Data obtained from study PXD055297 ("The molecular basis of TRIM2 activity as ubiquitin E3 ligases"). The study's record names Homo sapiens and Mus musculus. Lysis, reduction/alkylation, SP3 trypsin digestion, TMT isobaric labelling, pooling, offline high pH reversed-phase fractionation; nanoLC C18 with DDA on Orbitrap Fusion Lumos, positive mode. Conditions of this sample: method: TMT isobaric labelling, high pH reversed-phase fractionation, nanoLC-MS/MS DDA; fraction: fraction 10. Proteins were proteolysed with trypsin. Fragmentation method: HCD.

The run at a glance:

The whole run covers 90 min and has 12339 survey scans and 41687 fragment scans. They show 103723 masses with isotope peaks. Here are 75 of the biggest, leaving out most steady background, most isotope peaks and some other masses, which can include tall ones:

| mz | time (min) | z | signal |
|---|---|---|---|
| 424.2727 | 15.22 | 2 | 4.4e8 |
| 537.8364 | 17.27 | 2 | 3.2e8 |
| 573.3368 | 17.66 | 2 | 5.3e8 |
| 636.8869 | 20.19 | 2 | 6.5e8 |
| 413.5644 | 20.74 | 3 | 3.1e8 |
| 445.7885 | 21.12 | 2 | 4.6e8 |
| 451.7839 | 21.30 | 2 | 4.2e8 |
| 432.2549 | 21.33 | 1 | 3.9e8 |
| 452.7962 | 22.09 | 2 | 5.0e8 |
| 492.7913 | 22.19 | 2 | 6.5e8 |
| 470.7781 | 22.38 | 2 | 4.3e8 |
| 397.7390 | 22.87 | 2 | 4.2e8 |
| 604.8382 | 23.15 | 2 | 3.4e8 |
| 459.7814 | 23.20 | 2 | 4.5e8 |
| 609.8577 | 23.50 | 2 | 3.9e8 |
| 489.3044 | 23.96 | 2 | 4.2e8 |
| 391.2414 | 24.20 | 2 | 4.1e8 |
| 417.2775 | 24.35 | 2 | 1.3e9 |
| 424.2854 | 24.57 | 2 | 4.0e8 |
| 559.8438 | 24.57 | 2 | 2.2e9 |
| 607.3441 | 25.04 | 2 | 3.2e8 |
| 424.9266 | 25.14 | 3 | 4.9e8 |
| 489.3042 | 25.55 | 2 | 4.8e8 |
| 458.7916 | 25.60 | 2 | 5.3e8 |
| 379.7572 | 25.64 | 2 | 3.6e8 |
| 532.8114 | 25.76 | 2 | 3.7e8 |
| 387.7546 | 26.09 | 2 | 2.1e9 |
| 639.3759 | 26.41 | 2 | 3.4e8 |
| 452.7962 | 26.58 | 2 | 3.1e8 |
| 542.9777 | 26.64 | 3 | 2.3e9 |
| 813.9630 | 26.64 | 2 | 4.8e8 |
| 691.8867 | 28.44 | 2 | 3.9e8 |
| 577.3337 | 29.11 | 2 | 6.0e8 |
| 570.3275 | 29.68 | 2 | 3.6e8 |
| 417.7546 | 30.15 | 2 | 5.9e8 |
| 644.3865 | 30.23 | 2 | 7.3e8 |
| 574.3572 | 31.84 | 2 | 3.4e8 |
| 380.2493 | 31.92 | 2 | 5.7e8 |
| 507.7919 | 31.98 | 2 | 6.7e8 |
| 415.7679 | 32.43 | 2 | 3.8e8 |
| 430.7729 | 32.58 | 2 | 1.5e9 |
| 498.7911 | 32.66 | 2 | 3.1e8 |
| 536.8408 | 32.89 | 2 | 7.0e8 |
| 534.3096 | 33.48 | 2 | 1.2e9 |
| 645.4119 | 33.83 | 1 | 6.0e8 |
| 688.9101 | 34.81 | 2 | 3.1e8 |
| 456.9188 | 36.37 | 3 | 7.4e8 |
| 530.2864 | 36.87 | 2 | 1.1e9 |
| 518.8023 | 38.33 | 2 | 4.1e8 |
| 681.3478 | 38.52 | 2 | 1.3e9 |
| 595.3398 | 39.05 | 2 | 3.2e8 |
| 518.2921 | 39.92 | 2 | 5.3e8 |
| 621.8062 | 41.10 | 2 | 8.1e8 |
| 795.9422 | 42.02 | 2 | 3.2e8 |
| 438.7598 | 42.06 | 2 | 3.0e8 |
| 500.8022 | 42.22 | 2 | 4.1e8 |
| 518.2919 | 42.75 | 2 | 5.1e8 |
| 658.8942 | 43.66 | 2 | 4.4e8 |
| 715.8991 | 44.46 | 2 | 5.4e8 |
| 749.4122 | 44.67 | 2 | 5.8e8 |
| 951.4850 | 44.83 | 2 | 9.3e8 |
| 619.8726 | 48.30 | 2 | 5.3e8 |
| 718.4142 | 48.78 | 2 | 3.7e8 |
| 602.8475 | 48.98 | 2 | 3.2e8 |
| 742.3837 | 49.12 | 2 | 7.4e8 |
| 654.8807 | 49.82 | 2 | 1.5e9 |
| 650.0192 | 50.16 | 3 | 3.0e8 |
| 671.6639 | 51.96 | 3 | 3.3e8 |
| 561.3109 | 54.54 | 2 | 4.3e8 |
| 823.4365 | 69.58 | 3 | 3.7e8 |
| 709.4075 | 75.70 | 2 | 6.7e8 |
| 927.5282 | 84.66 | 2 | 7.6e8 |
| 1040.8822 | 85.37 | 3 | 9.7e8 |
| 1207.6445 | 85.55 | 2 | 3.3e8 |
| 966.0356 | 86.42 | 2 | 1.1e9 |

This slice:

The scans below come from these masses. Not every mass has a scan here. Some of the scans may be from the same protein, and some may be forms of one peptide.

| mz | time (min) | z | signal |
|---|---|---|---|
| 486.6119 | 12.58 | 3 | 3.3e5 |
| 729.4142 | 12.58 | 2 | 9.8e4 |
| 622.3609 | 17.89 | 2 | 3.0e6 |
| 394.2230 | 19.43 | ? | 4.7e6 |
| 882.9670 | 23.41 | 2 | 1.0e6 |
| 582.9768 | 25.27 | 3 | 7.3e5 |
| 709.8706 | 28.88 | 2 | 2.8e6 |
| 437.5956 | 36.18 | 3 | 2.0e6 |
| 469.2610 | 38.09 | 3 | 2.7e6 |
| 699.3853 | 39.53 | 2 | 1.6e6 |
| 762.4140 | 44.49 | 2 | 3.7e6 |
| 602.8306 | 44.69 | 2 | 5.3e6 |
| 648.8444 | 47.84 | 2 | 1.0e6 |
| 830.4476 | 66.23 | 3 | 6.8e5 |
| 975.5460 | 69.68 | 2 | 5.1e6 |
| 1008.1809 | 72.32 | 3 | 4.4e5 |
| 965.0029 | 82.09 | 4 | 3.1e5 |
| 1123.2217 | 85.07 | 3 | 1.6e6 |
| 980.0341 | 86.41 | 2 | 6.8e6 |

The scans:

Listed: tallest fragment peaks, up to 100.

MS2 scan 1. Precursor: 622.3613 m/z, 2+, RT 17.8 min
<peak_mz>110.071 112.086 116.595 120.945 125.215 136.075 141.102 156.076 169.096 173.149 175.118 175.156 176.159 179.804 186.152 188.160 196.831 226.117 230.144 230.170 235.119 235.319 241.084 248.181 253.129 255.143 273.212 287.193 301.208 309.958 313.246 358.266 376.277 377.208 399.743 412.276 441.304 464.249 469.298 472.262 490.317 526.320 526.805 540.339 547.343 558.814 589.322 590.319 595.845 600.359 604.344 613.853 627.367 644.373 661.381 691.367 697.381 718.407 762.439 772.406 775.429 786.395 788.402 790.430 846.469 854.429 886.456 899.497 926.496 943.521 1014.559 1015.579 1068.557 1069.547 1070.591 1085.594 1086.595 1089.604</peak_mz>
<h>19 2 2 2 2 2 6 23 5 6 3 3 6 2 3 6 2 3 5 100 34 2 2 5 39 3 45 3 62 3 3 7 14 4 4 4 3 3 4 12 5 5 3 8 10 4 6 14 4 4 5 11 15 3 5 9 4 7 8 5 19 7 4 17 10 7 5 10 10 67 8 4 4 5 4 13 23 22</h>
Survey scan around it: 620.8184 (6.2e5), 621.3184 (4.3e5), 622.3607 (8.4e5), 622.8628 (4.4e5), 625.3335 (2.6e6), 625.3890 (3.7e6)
Ion assignments:
y1 +K[+229.1629] 376.277
y2 +N 490.317
y3 +G 547.343
y4 +N 661.381
y5 +G 718.407
y6 +G 775.429
y7 +A 846.469
y8 +P 943.521
y8 2+ 472.262
b1 +[+229.1629]-A 301.208
b3 +PA 469.298
b4 +G 526.320
b6 +GN 697.381
y1-H2O 358.266
y8-NH3 926.496
a1 273.212
a3 441.304
prec-NH3 2+ 613.853
internal PAG 226.117
cleaved tag 230.170
Candidate: [+229.1629]-APAGGNGNK[+229.1629] (99%)
From: Protocadherin gamma A6 (Pcdhga6, Q91XY2) (or a close relative)

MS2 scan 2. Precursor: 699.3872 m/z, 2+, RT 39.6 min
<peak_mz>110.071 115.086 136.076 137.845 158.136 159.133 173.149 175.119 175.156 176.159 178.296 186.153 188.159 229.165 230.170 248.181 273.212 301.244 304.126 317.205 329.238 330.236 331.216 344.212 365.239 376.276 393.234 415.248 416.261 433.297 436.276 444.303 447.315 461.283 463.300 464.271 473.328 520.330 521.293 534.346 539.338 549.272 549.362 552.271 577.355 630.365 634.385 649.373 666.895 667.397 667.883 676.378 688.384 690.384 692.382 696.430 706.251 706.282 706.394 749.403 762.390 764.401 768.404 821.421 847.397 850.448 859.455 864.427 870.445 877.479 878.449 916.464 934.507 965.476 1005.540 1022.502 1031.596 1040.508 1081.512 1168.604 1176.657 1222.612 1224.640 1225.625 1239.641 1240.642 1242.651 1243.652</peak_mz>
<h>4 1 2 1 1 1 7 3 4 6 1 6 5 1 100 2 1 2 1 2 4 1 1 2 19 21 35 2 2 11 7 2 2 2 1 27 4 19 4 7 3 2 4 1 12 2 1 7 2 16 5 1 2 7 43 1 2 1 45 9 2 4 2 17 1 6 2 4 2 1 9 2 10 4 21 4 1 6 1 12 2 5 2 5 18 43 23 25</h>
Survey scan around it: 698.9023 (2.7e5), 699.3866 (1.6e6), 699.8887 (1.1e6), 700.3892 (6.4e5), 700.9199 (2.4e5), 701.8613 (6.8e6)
Ion assignments:
y1 +K[+229.1629] 376.276
y2 +G 433.297
y3 +S 520.330
y4 +E 649.373
y5 +G 706.394
y6 +D 821.421
y7 +L 934.507
y8 +A 1005.540
b1 +[+229.1629]-Y 393.234
b2 +A 464.271
b3 +L 577.355
b4 +D 692.382
b5 +G 749.403
b6 +E 878.449
b7 +S 965.476
b8 +G 1022.502
y5-H2O 688.384
a1 365.239
a2 436.276
a3 549.362
a6 850.448
prec-H2O 2+ 690.384
imm. Y 136.076
cleaved tag 230.170
Candidate: [+229.1629]-YALDGESGK[+229.1629] (99%)
From: Signal recognition particle subunit SRP68 (Srp68, Q8BMA6)

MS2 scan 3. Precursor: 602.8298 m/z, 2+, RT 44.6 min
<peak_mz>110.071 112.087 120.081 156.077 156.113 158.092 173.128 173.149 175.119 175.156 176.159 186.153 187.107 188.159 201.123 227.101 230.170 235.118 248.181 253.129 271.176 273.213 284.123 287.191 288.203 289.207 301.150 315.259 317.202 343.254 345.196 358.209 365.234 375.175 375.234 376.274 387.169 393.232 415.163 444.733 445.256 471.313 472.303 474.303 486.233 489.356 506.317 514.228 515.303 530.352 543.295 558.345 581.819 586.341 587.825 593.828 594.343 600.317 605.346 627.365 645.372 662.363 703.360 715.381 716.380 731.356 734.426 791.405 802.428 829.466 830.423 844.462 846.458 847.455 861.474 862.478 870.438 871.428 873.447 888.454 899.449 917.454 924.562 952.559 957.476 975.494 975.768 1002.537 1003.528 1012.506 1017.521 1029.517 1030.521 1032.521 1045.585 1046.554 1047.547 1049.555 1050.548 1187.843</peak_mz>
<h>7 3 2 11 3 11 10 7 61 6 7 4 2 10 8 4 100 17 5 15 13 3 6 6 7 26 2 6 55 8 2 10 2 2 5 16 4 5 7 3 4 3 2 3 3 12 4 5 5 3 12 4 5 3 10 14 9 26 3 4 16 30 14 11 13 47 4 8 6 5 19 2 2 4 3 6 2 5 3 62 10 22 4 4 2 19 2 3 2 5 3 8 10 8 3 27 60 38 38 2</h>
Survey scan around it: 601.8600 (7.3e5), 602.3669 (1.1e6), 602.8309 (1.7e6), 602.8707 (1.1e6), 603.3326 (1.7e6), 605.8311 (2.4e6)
Ion assignments:
y1 +R 175.119
y2 +L 288.203
y3 +S 375.234
y4 +V 474.303
y5 +M 605.346
y6 +G 662.363
y7 +E 791.405
y8 +P 888.454
y8 2+ 444.733
b1 +[+229.1629]-S 317.202
b3 +PE 543.295
b4 +G 600.317
b5 +M 731.356
b6 +V 830.423
b7 +S 917.454
y1-NH3 158.092
y2-NH3 271.176
y3-NH3 358.209
y8-H2O 870.438
y8-NH3 871.428
b7-H2O 899.449
a1 289.207
a3 515.303
a5 703.360
a6 802.428
prec-H2O 2+ 593.828
internal PEG 284.123
internal PEGM 415.163
internal PEGMV 514.228
imm. R-NH3 112.087
cleaved tag 230.170
Candidate: [+229.1629]-SPEGMVSLR (99%)
From: Nucleolar protein 6 (Nol6, Q8R5K4)

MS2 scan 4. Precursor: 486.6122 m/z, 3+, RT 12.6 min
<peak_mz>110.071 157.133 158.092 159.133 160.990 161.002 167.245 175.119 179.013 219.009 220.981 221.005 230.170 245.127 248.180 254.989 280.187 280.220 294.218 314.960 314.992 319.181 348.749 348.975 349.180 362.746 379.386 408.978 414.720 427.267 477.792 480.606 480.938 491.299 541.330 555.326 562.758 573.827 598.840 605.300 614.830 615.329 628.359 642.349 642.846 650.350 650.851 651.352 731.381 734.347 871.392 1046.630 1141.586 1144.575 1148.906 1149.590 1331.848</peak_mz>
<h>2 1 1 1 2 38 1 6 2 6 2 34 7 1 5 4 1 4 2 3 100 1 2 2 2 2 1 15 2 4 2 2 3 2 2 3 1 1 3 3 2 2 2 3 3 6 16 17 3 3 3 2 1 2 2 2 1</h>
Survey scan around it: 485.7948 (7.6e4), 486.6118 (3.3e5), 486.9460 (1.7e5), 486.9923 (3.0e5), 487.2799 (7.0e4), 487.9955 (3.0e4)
Ion assignments:
y1 +R 175.119
y3 +SS 349.180
y5 +QQ 605.300
y6 +E 734.347
y7 +H 871.392
b1 2+ +[+229.1629]-K[+229.1629] 294.218
b2 2+ +H 362.746
b3 2+ +E 427.267
b4 2+ +Q 491.299
b5 2+ +Q 555.326
b6 2+ +S 598.840
b7 2+ +S 642.349
y1-NH3 158.092
y2-NH3 245.127
prec-H2O 3+ 480.606
prec-NH3 3+ 480.938
imm. H 110.071
cleaved tag 230.170
b7 2+ M+1 642.846
Candidate: [+229.1629]-K[+229.1629]HEQQSSR (90%)
From: Sorbin and SH3 domain-containing protein 1 (Sorbs1, Q62417)

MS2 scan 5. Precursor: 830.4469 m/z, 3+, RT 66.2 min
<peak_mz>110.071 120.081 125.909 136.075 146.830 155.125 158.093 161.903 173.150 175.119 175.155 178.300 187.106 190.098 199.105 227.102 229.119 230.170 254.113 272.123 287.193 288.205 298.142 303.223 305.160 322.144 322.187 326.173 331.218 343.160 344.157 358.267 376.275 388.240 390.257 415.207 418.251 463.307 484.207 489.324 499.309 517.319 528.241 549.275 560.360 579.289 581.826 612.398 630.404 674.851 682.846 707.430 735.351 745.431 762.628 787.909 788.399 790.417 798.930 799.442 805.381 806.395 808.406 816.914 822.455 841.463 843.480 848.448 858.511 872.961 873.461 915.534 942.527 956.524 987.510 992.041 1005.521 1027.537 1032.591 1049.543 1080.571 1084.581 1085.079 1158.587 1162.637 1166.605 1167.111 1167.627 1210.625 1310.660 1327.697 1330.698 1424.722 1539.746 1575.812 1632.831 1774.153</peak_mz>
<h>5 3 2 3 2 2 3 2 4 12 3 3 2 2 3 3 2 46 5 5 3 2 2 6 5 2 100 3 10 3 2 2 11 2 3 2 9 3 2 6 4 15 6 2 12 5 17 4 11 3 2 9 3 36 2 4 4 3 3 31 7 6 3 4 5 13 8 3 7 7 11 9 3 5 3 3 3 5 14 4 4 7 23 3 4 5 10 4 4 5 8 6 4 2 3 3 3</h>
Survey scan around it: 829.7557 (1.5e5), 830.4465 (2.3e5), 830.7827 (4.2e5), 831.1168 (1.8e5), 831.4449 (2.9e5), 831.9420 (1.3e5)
Ion assignments:
y1 +R 175.119
y2 +F 322.187
y5 +AAD 579.289
y7 +PE 805.381
y8 +K[+229.1629] 1162.637
y8 2+ 581.826
y10 2+ +AD 674.851
y12 2+ +PE 787.909
y14 2+ +LG 872.961
b1 +[+229.1629]-T 331.218
b2 +S 418.251
b3 +V 517.319
b4 +I 630.404
b5 +D 745.431
b6 +L 858.511
b7 +G 915.534
b11 1327.697
b17 2+ 1084.581
y1-NH3 158.093
y2-NH3 305.160
y10-H2O 1330.698
y17-H2O 2+ 1027.537
b3-H2O 499.309
b4-H2O 612.398
a1 303.223
a2 390.257
a3 489.324
internal PE 227.102
internal ID 229.119
internal EAA-H2O 254.113
internal EAA 272.123
internal PEA 298.142
internal PEAAD 484.207
imm. F 120.081
cleaved tag 230.170
y14 2+ M+1 873.461
Candidate: [+229.1629]-TSVIDLGPEADK[+229.1629]PEAADFR (99%)
From: Nucleolar protein 6 (Nol6, Q8R5K4)

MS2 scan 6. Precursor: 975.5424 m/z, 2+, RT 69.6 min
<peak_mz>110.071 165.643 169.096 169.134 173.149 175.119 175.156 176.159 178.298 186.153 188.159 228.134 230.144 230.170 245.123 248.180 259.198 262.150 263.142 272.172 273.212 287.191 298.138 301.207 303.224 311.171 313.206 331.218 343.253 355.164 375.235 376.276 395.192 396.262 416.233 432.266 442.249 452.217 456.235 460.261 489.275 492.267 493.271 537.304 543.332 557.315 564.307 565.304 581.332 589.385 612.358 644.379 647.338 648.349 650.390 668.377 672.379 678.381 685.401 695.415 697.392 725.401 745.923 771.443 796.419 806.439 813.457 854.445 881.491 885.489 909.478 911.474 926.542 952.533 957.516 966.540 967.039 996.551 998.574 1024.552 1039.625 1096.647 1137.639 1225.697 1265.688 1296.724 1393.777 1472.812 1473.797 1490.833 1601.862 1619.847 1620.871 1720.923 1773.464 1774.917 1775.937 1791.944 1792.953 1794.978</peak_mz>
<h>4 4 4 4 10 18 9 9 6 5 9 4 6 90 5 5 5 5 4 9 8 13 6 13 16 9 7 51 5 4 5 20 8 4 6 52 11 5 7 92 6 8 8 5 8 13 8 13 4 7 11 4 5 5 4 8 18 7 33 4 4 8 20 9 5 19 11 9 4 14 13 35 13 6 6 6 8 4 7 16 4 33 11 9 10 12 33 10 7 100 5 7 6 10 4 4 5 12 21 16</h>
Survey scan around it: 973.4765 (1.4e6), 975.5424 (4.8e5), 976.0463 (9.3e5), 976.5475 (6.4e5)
Ion assignments:
y1 +R 175.119
y2 +S 262.150
y3 +L 375.235
y4 +N 489.275
y6 +PV 685.401
y7 +Q 813.457
y8 +L 926.542
y9 +L 1039.625
y10 +G 1096.647
y11 +E 1225.697
y12 +A 1296.724
y13 +P 1393.777
y13 2+ 697.392
y14 +P 1490.833
y14 2+ 745.923
b1 +[+229.1629]-T 331.218
b2 +E 460.261
b3 +P 557.315
b5 +PA 725.401
b6 +E 854.445
b7 +G 911.474
b8 +L 1024.552
b9 +L 1137.639
b10 +Q 1265.688
y2-NH3 245.123
y6-NH3 668.377
y7-NH3 796.419
y14-H2O 1472.812
y14-NH3 1473.797
y15-H2O 1601.862
b2-H2O 442.249
a1 303.224
a2 432.266
a8 996.551
prec-H2O 2+ 966.540
prec-NH3 2+ 967.039
internal PA 169.096
internal NL 228.134
internal PAE 298.138
internal PVN 311.171
internal PAEG 355.164
internal EPPA 395.192
internal PPAEG 452.217
internal PAEGLL 581.332
cleaved tag 230.170
Candidate: [+229.1629]-TEPPAEGLLQPVNLSR (99%)
From: Nucleolar protein 6 (Nol6, Q8R5K4)

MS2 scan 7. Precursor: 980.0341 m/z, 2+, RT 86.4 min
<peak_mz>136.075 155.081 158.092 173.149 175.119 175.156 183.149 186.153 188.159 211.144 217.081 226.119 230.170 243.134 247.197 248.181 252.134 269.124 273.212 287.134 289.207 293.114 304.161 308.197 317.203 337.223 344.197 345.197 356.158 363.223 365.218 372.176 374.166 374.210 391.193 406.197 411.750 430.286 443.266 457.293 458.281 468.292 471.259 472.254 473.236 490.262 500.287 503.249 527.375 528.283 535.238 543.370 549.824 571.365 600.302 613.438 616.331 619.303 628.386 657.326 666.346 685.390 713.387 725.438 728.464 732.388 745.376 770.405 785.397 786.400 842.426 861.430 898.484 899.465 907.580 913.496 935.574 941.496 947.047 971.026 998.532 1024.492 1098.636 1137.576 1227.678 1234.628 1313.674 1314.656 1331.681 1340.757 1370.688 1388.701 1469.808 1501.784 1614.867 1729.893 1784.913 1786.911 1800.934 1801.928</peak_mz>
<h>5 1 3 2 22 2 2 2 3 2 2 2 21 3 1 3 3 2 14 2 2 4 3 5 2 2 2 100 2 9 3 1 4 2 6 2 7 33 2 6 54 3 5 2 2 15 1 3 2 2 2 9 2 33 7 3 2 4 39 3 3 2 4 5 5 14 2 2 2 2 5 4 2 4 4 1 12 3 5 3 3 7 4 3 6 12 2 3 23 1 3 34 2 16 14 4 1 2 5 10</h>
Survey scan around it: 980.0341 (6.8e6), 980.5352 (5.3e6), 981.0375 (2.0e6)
Ion assignments:
y1 +R 175.119
y2 +E 304.161
y3 +S 391.193
y4 +V 490.262
y5 +E 619.303
y6 +L 732.388
y7 +E 861.430
y8 +Y 1024.492
y9 +L 1137.576
y10 +P 1234.628
y11 +P 1331.681
y11 2+ 666.346
y12 +G 1388.701
y13 +L 1501.784
y14 +I 1614.867
b1 +[+229.1629]-D 345.197
b2 +I 458.281
b3 +L 571.365
b4 +G 628.386
b5 +P 725.438
b7 +PL 935.574
b8 +Y 1098.636
b9 +E 1227.678
b10 +L 1340.757
b11 +E 1469.808
y1-NH3 158.092
y2-NH3 287.134
y3-NH3 374.166
y4-H2O 472.254
y4-NH3 473.236
y11-H2O 1313.674
y11-NH3 1314.656
y12-H2O 1370.688
a1 317.203
a2 430.286
a3 543.370
a7 907.580
prec-H2O 2+ 971.026
internal GP 155.081
internal PL-CO 183.149
internal PL 211.144
internal SE 217.081
internal EL 243.134
internal GPP 252.134
internal YE 293.114
internal PPL 308.197
internal LGPP 365.218
internal ELE 372.176
internal PLY 374.210
internal LYE 406.197
internal PPLY 471.259
internal PLYE 503.249
internal YELE 535.238
internal PPLYE 600.302
internal PLYEL 616.331
internal PPLYEL 713.387
internal PLYELE 745.376
imm. Y 136.075
cleaved tag 230.170
Candidate: [+229.1629]-DILGPPLYELEVSER (99%)
From: Lon protease homolog 2, peroxisomal (Lonp2, Q9DBN5)

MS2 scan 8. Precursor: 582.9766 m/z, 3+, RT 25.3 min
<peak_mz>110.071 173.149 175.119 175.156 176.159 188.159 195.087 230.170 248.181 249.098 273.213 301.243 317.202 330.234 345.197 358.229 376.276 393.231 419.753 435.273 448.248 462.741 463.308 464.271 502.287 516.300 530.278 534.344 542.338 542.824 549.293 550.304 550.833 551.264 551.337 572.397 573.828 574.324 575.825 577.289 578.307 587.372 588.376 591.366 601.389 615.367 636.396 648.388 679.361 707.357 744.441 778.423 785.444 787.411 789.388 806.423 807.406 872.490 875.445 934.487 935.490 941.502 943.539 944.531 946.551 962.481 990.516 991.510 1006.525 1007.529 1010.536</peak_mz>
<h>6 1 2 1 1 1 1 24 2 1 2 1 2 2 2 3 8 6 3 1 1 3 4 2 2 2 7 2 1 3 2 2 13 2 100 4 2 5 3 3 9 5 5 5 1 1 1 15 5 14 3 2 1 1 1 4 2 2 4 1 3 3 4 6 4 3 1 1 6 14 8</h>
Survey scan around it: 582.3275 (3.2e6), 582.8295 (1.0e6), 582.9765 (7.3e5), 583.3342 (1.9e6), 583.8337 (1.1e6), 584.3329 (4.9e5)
Ion assignments:
y1 +K[+229.1629] 376.276
y2 +S 463.308
y3 +A 534.344
y4 +G 591.366
y5 +G 648.388
y6 +H 785.444
y8 +S[-18.0106]S 941.502
b1 +[+229.1629]-Y 393.231
b2 +A 464.271
b3 +N 578.307
b4 +E 707.357
b5 +V 806.423
b6 +S[-18.0106] 875.445
b7 +S 962.481
y8-NH3 2+ 462.741
a4 679.361
a7 934.487
imm. H 110.071
cleaved tag 230.170
Candidate: [+229.1629]-YANEVS[-18.0106]SHGGASK[+229.1629] (75%); else [+229.1629]-YANEVSS[-18.0106]HGGASK[+229.1629] (15%)
The site of the modification is ambiguous.
From: Signal recognition particle subunit SRP68 (Srp68, Q8BMA6)

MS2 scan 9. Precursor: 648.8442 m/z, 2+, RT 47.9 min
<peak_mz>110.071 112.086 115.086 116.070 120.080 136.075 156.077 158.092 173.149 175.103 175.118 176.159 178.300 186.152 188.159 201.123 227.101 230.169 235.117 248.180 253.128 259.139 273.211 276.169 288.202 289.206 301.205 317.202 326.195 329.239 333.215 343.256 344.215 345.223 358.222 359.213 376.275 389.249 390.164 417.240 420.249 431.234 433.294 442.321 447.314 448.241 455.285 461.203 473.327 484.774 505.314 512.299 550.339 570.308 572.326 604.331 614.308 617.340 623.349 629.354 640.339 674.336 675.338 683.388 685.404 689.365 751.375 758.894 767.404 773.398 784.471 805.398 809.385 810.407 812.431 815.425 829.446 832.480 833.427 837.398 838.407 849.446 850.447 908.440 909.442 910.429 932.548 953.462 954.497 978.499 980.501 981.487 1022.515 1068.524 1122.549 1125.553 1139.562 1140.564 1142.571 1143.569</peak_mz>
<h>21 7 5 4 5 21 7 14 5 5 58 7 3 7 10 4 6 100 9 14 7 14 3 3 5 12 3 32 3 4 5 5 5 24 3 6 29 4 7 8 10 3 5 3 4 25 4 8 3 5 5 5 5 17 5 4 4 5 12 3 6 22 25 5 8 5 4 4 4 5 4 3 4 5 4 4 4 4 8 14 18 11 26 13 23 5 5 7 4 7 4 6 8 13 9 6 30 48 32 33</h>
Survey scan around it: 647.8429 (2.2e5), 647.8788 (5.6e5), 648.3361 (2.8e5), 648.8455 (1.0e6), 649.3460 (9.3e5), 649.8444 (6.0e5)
Ion assignments:
y1 +R 175.118
y2 +T 276.169
y3 +L 389.249
y5 +YA 623.349
y7 +PE 849.446
b1 +[+229.1629]-S 317.202
b2 +M 448.241
b4 +PE 674.336
b5 +Y 837.398
b6 +A 908.440
y1-NH3 158.092
y2-NH3 259.139
a1 289.206
a2 420.249
internal PEY 390.164
internal PEYA 461.203
imm. R-NH3 112.086
imm. Y 136.075
cleaved tag 230.169
Candidate: [+229.1629]-SMPEYALTR (99%)
From: Lon protease homolog 2, peroxisomal (Lonp2, Q9DBN5)

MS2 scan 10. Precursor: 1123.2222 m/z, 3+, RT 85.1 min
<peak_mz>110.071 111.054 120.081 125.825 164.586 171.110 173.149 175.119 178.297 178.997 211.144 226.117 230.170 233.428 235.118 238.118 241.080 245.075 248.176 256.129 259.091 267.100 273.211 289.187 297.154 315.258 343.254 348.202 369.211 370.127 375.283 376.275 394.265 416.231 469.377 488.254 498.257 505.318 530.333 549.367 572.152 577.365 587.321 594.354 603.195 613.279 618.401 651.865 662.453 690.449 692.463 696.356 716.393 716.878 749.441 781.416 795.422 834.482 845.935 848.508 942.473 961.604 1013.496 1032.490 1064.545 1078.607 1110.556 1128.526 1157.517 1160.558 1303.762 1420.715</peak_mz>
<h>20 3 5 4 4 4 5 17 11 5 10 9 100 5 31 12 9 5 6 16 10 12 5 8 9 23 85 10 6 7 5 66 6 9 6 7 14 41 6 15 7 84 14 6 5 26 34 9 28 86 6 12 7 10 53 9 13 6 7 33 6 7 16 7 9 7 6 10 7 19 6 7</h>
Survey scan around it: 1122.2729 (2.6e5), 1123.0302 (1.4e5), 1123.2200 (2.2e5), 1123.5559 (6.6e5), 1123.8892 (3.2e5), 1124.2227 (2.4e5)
Ion assignments:
y1 +K[+229.1629] 376.275
y2 +E 505.318
y3 +L 618.401
y4 +M 749.441
y5 +V 848.508
y6 +I 961.604
y10 1420.715
b1 +[+229.1629]-I 343.254
b3 +PH 577.365
b3 2+ 289.187
b4 +I 690.449
b9 2+ 594.354
b10 2+ +D 651.865
b11 2+ +E 716.393
y8-H2O 2+ 587.321
a1 315.258
a3 549.367
a4 662.453
internal IP 211.144
internal PH 235.118
internal PGT-H2O 238.118
internal EE-H2O 241.080
internal ED 245.075
internal PGT 256.129
internal EE 259.091
internal PHI 348.202
internal IPGT 369.211
internal PGTLE 498.257
internal PGTLED 613.279
imm. H 110.071
cleaved tag 230.170
Candidate: [+229.1629]-IPHIPGTLEDEEEEEDNDDIVMLEK[+229.1629] (99%)
From: Lon protease homolog 2, peroxisomal (Lonp2, Q9DBN5)

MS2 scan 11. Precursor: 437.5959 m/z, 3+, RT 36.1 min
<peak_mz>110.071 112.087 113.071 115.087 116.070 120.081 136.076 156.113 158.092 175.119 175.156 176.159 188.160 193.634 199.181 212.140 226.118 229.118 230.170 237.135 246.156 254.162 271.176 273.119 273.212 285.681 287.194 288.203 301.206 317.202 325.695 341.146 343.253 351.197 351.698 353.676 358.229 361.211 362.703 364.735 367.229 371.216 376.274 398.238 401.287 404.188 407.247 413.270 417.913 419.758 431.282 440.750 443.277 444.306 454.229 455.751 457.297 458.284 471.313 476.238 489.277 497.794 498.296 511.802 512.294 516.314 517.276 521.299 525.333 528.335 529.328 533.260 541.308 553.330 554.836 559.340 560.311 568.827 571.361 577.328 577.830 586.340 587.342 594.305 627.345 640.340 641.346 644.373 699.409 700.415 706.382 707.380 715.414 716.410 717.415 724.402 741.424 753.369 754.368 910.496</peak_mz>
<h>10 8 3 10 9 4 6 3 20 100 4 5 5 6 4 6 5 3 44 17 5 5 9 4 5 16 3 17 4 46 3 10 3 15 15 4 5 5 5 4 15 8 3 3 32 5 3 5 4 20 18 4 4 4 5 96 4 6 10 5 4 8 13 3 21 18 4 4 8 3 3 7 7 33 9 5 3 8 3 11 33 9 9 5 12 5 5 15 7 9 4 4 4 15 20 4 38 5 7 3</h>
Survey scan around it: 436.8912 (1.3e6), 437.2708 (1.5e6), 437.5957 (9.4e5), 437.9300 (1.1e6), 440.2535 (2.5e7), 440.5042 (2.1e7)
Ion assignments:
y1 +R 175.119
y2 +I 288.203
y3 +L 401.287
y4 +D 516.314
y5 +Q 644.373
y6 +P 741.424
y6 2+ 371.216
y8 2+ +PR 497.794
b1 +[+229.1629]-S 317.202
b3 2+ +PR 285.681
b5 2+ +PQ 398.238
b6 +D 910.496
b6 2+ 455.751
b7 2+ +L 512.294
y1-NH3 158.092
y2-NH3 271.176
y5-NH3 627.345
y6-NH3 724.402
y6-NH3 2+ 362.703
y7-NH3 2+ 440.750
y8-NH3 2+ 489.277
b3-NH3 553.330
b4-NH3 2+ 325.695
internal PQ 226.118
internal DL 229.118
internal PR 254.162
internal PQD 341.146
internal PQDL 454.229
internal PRPQDL 707.380
imm. R-NH3 112.087
cleaved tag 230.170
Candidate: [+229.1629]-SPRPQDLIR (99%)
From: Signal recognition particle subunit SRP68 (Srp68, Q8BMA6)

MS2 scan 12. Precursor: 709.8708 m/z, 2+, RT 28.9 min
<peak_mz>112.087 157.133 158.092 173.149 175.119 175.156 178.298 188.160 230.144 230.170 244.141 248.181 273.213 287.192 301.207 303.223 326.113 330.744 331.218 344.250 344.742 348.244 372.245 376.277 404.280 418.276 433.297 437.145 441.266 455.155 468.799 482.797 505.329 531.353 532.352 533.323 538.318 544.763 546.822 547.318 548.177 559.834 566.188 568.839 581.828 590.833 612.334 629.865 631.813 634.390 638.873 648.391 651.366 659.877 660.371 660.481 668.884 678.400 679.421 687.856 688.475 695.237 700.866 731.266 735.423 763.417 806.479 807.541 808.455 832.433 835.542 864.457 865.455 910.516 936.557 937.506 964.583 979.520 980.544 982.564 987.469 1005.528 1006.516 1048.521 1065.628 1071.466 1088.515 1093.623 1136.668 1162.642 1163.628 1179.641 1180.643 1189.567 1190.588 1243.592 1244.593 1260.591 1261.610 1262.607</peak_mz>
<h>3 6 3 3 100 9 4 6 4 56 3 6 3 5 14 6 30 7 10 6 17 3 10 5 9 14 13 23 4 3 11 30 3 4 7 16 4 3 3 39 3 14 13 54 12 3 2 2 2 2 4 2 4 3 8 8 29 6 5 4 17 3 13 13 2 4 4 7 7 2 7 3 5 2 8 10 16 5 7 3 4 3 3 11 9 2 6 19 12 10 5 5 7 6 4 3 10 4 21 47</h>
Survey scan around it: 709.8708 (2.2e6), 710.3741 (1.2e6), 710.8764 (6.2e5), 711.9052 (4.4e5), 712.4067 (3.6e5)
Ion assignments:
y1 +R 175.119
y2 +C[+47.9847] 326.113
y3 +E 455.155
y5 +FE 731.266
y6 +K[+229.1629] 1088.515
y6 2+ 544.763
b1 +[+229.1629]-T 331.218
b2 +K[+229.1629] 688.475
b3 +F 835.542
b4 +E 964.583
b4 2+ 482.797
b5 +E 1093.623
b5 2+ 547.318
y1-NH3 158.092
y3-H2O 437.145
y4-H2O 566.188
b5-H2O 2+ 538.318
a1 303.223
a2 660.481
a3 807.541
a5 1065.628
prec-H2O 2+ 700.866
internal K[+229.1629]FEE 763.417
imm. R-NH3 112.087
cleaved tag 230.170
Candidate: [+229.1629]-TK[+229.1629]FEEC[+47.9847]R (90%)
From: Ran-specific GTPase-activating protein (Ranbp1, P34022)

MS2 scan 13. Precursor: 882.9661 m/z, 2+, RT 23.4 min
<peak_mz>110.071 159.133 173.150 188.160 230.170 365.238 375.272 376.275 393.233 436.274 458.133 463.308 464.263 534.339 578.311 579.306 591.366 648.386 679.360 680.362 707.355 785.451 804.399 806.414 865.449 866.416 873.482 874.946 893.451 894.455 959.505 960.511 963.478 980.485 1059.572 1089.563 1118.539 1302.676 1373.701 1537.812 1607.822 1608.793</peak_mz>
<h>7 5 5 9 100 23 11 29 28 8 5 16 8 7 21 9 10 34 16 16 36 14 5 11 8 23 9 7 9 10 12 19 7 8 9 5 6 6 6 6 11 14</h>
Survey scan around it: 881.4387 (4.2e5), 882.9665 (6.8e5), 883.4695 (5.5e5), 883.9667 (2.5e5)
Ion assignments:
y1 +K[+229.1629] 376.275
y2 +S 463.308
y3 +A 534.339
y4 +G 591.366
y5 +G 648.386
y6 +H 785.451
y8 +SS 959.505
b1 +[+229.1629]-Y 393.233
b2 +A 464.263
b3 +N 578.311
b4 +E 707.355
b5 +V 806.414
b6 +S 893.451
b7 +S 980.485
a1 365.238
a2 436.274
a4 679.360
imm. H 110.071
cleaved tag 230.170
b6 M+1 894.455
Candidate: [+229.1629]-YANEVSSHGGASK[+229.1629] (99%)
From: Signal recognition particle subunit SRP68 (Srp68, Q8BMA6)

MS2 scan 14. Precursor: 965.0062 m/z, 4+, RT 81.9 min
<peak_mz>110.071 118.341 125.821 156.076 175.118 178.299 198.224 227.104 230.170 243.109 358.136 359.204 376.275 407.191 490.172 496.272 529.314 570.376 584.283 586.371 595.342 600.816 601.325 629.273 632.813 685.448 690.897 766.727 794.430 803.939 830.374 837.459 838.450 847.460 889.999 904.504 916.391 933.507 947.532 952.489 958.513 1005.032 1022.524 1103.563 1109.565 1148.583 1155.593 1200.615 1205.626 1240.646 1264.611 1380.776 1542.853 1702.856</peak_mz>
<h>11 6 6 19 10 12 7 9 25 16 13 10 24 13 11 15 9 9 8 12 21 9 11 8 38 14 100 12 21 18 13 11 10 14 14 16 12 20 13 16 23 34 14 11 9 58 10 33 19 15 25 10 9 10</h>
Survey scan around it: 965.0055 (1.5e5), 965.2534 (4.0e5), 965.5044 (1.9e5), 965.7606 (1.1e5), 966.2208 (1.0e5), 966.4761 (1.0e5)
Ion assignments:
y1 +H 156.076
y2 +S 243.109
y3 +D 358.136
y7 794.430
y10 2+ +PEM[+15.9949] 584.283
y11 +P 1264.611
y11 2+ 632.813
b2 +[+229.1629]-EH 496.272
b3 +V 595.342
b5 +LE 837.459
b6 +D 952.489
b8 +AK[+229.1629] 1380.776
b8 2+ 690.897
b10 2+ +PE 803.939
b11 2+ +S 847.460
b13 2+ +IS 947.532
b14 2+ +D 1005.032
b17 2+ +TAD 1148.583
b19 2+ +LA 1240.646
b29 3+ 1205.626
y4-H2O 2+ 227.104
y10-CH4SO 1103.563
y11-CH4SO 1200.615
y11-CH4SO 2+ 600.816
b11-H2O 2+ 838.450
internal PESISD 629.273
imm. H 110.071
cleaved tag 230.170
Candidate: [+229.1629]-EHVLEDAK[+229.1629]PESISDTADLALPPEM[+15.9949]PILIDSH (95%)
From: Lon protease homolog 2, peroxisomal (Lonp2, Q9DBN5)

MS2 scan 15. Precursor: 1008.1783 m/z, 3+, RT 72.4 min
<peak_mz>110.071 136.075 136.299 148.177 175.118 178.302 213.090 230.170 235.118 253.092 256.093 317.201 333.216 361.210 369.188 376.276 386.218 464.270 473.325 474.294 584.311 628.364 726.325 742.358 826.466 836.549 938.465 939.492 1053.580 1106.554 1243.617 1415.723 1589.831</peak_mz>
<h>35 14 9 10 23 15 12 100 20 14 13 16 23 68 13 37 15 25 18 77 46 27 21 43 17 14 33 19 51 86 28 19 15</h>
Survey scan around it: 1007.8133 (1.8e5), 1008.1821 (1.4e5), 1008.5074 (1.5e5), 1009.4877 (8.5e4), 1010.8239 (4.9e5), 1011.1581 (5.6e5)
Ion assignments:
y1 +R 175.118
y3 +PN 386.218
y5 +PT 584.311
y9 938.465
y11 +PA 1106.554
y12 +H 1243.617
b1 +[+229.1629]-M 361.210
b2 +L 474.294
b4 +PG 628.364
b6 +PT 826.466
b8 +LN 1053.580
y3-NH3 369.188
a1 333.216
internal HP 235.118
internal DH 253.092
imm. H 110.071
cleaved tag 230.170
Candidate: [+229.1629]-MLPGPTLNPVEDGLDHPAPGAEPTPNR with an M+1 precursor (90%)
From: Zinc finger homeobox protein 2 (Zfhx2, Q2MHN3)

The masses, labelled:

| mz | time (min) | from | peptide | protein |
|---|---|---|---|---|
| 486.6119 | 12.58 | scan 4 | [+229.1629]-K[+229.1629]HEQQSSR | Sorbs1 |
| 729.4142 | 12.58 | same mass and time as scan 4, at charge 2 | [+229.1629]-K[+229.1629]HEQQSSR | Sorbs1 |
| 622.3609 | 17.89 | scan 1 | [+229.1629]-APAGGNGNK[+229.1629] | Pcdhga6 (or a close relative) |
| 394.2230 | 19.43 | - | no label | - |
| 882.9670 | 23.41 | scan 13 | [+229.1629]-YANEVSSHGGASK[+229.1629] | Srp68 |
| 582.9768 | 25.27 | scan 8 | [+229.1629]-YANEVS[-18.0106]SHGGASK[+229.1629] (site uncertain) | Srp68 |
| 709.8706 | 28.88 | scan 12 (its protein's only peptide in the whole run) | [+229.1629]-TK[+229.1629]FEEC[+47.9847]R | Ranbp1 (rests on one peptide) |
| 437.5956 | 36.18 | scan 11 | [+229.1629]-SPRPQDLIR | Srp68 |
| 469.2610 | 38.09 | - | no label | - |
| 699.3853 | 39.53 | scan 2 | [+229.1629]-YALDGESGK[+229.1629] | Srp68 |
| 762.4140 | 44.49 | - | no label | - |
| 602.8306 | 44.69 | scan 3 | [+229.1629]-SPEGMVSLR | Nol6 |
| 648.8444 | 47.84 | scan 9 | [+229.1629]-SMPEYALTR | Lonp2 |
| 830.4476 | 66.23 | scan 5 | [+229.1629]-TSVIDLGPEADK[+229.1629]PEAADFR | Nol6 |
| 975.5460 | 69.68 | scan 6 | [+229.1629]-TEPPAEGLLQPVNLSR | Nol6 |
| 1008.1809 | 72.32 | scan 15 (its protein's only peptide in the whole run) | [+229.1629]-MLPGPTLNPVEDGLDHPAPGAEPTPNR with an M+1 precursor | Zfhx2 (rests on one peptide) |
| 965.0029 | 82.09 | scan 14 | [+229.1629]-EHVLEDAK[+229.1629]PESISDTADLALPPEM[+15.9949]PILIDSH | Lonp2 |
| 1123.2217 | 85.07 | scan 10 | [+229.1629]-IPHIPGTLEDEEEEEDNDDIVMLEK[+229.1629] | Lonp2 |
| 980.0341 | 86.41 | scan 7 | [+229.1629]-DILGPPLYELEVSER | Lonp2 |

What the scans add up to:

- Scans 2, 8, 11 and 13: 3 peptides of Signal recognition particle subunit SRP68 (Srp68, Q8BMA6). These scans cover residues 363-371, 417-425 and 491-503 of its 625 residues.
- Scans 3, 5 and 6: 3 peptides of Nucleolar protein 6 (Nol6, Q8R5K4). These scans cover residues 51-66, 568-586 and 817-825 of its 1152 residues.
- Scans 7, 9, 10 and 14: 4 peptides of Lon protease homolog 2, peroxisomal (Lonp2, Q9DBN5). These scans cover residues 251-275, 303-311, 602-632 and 636-650 of its 852 residues.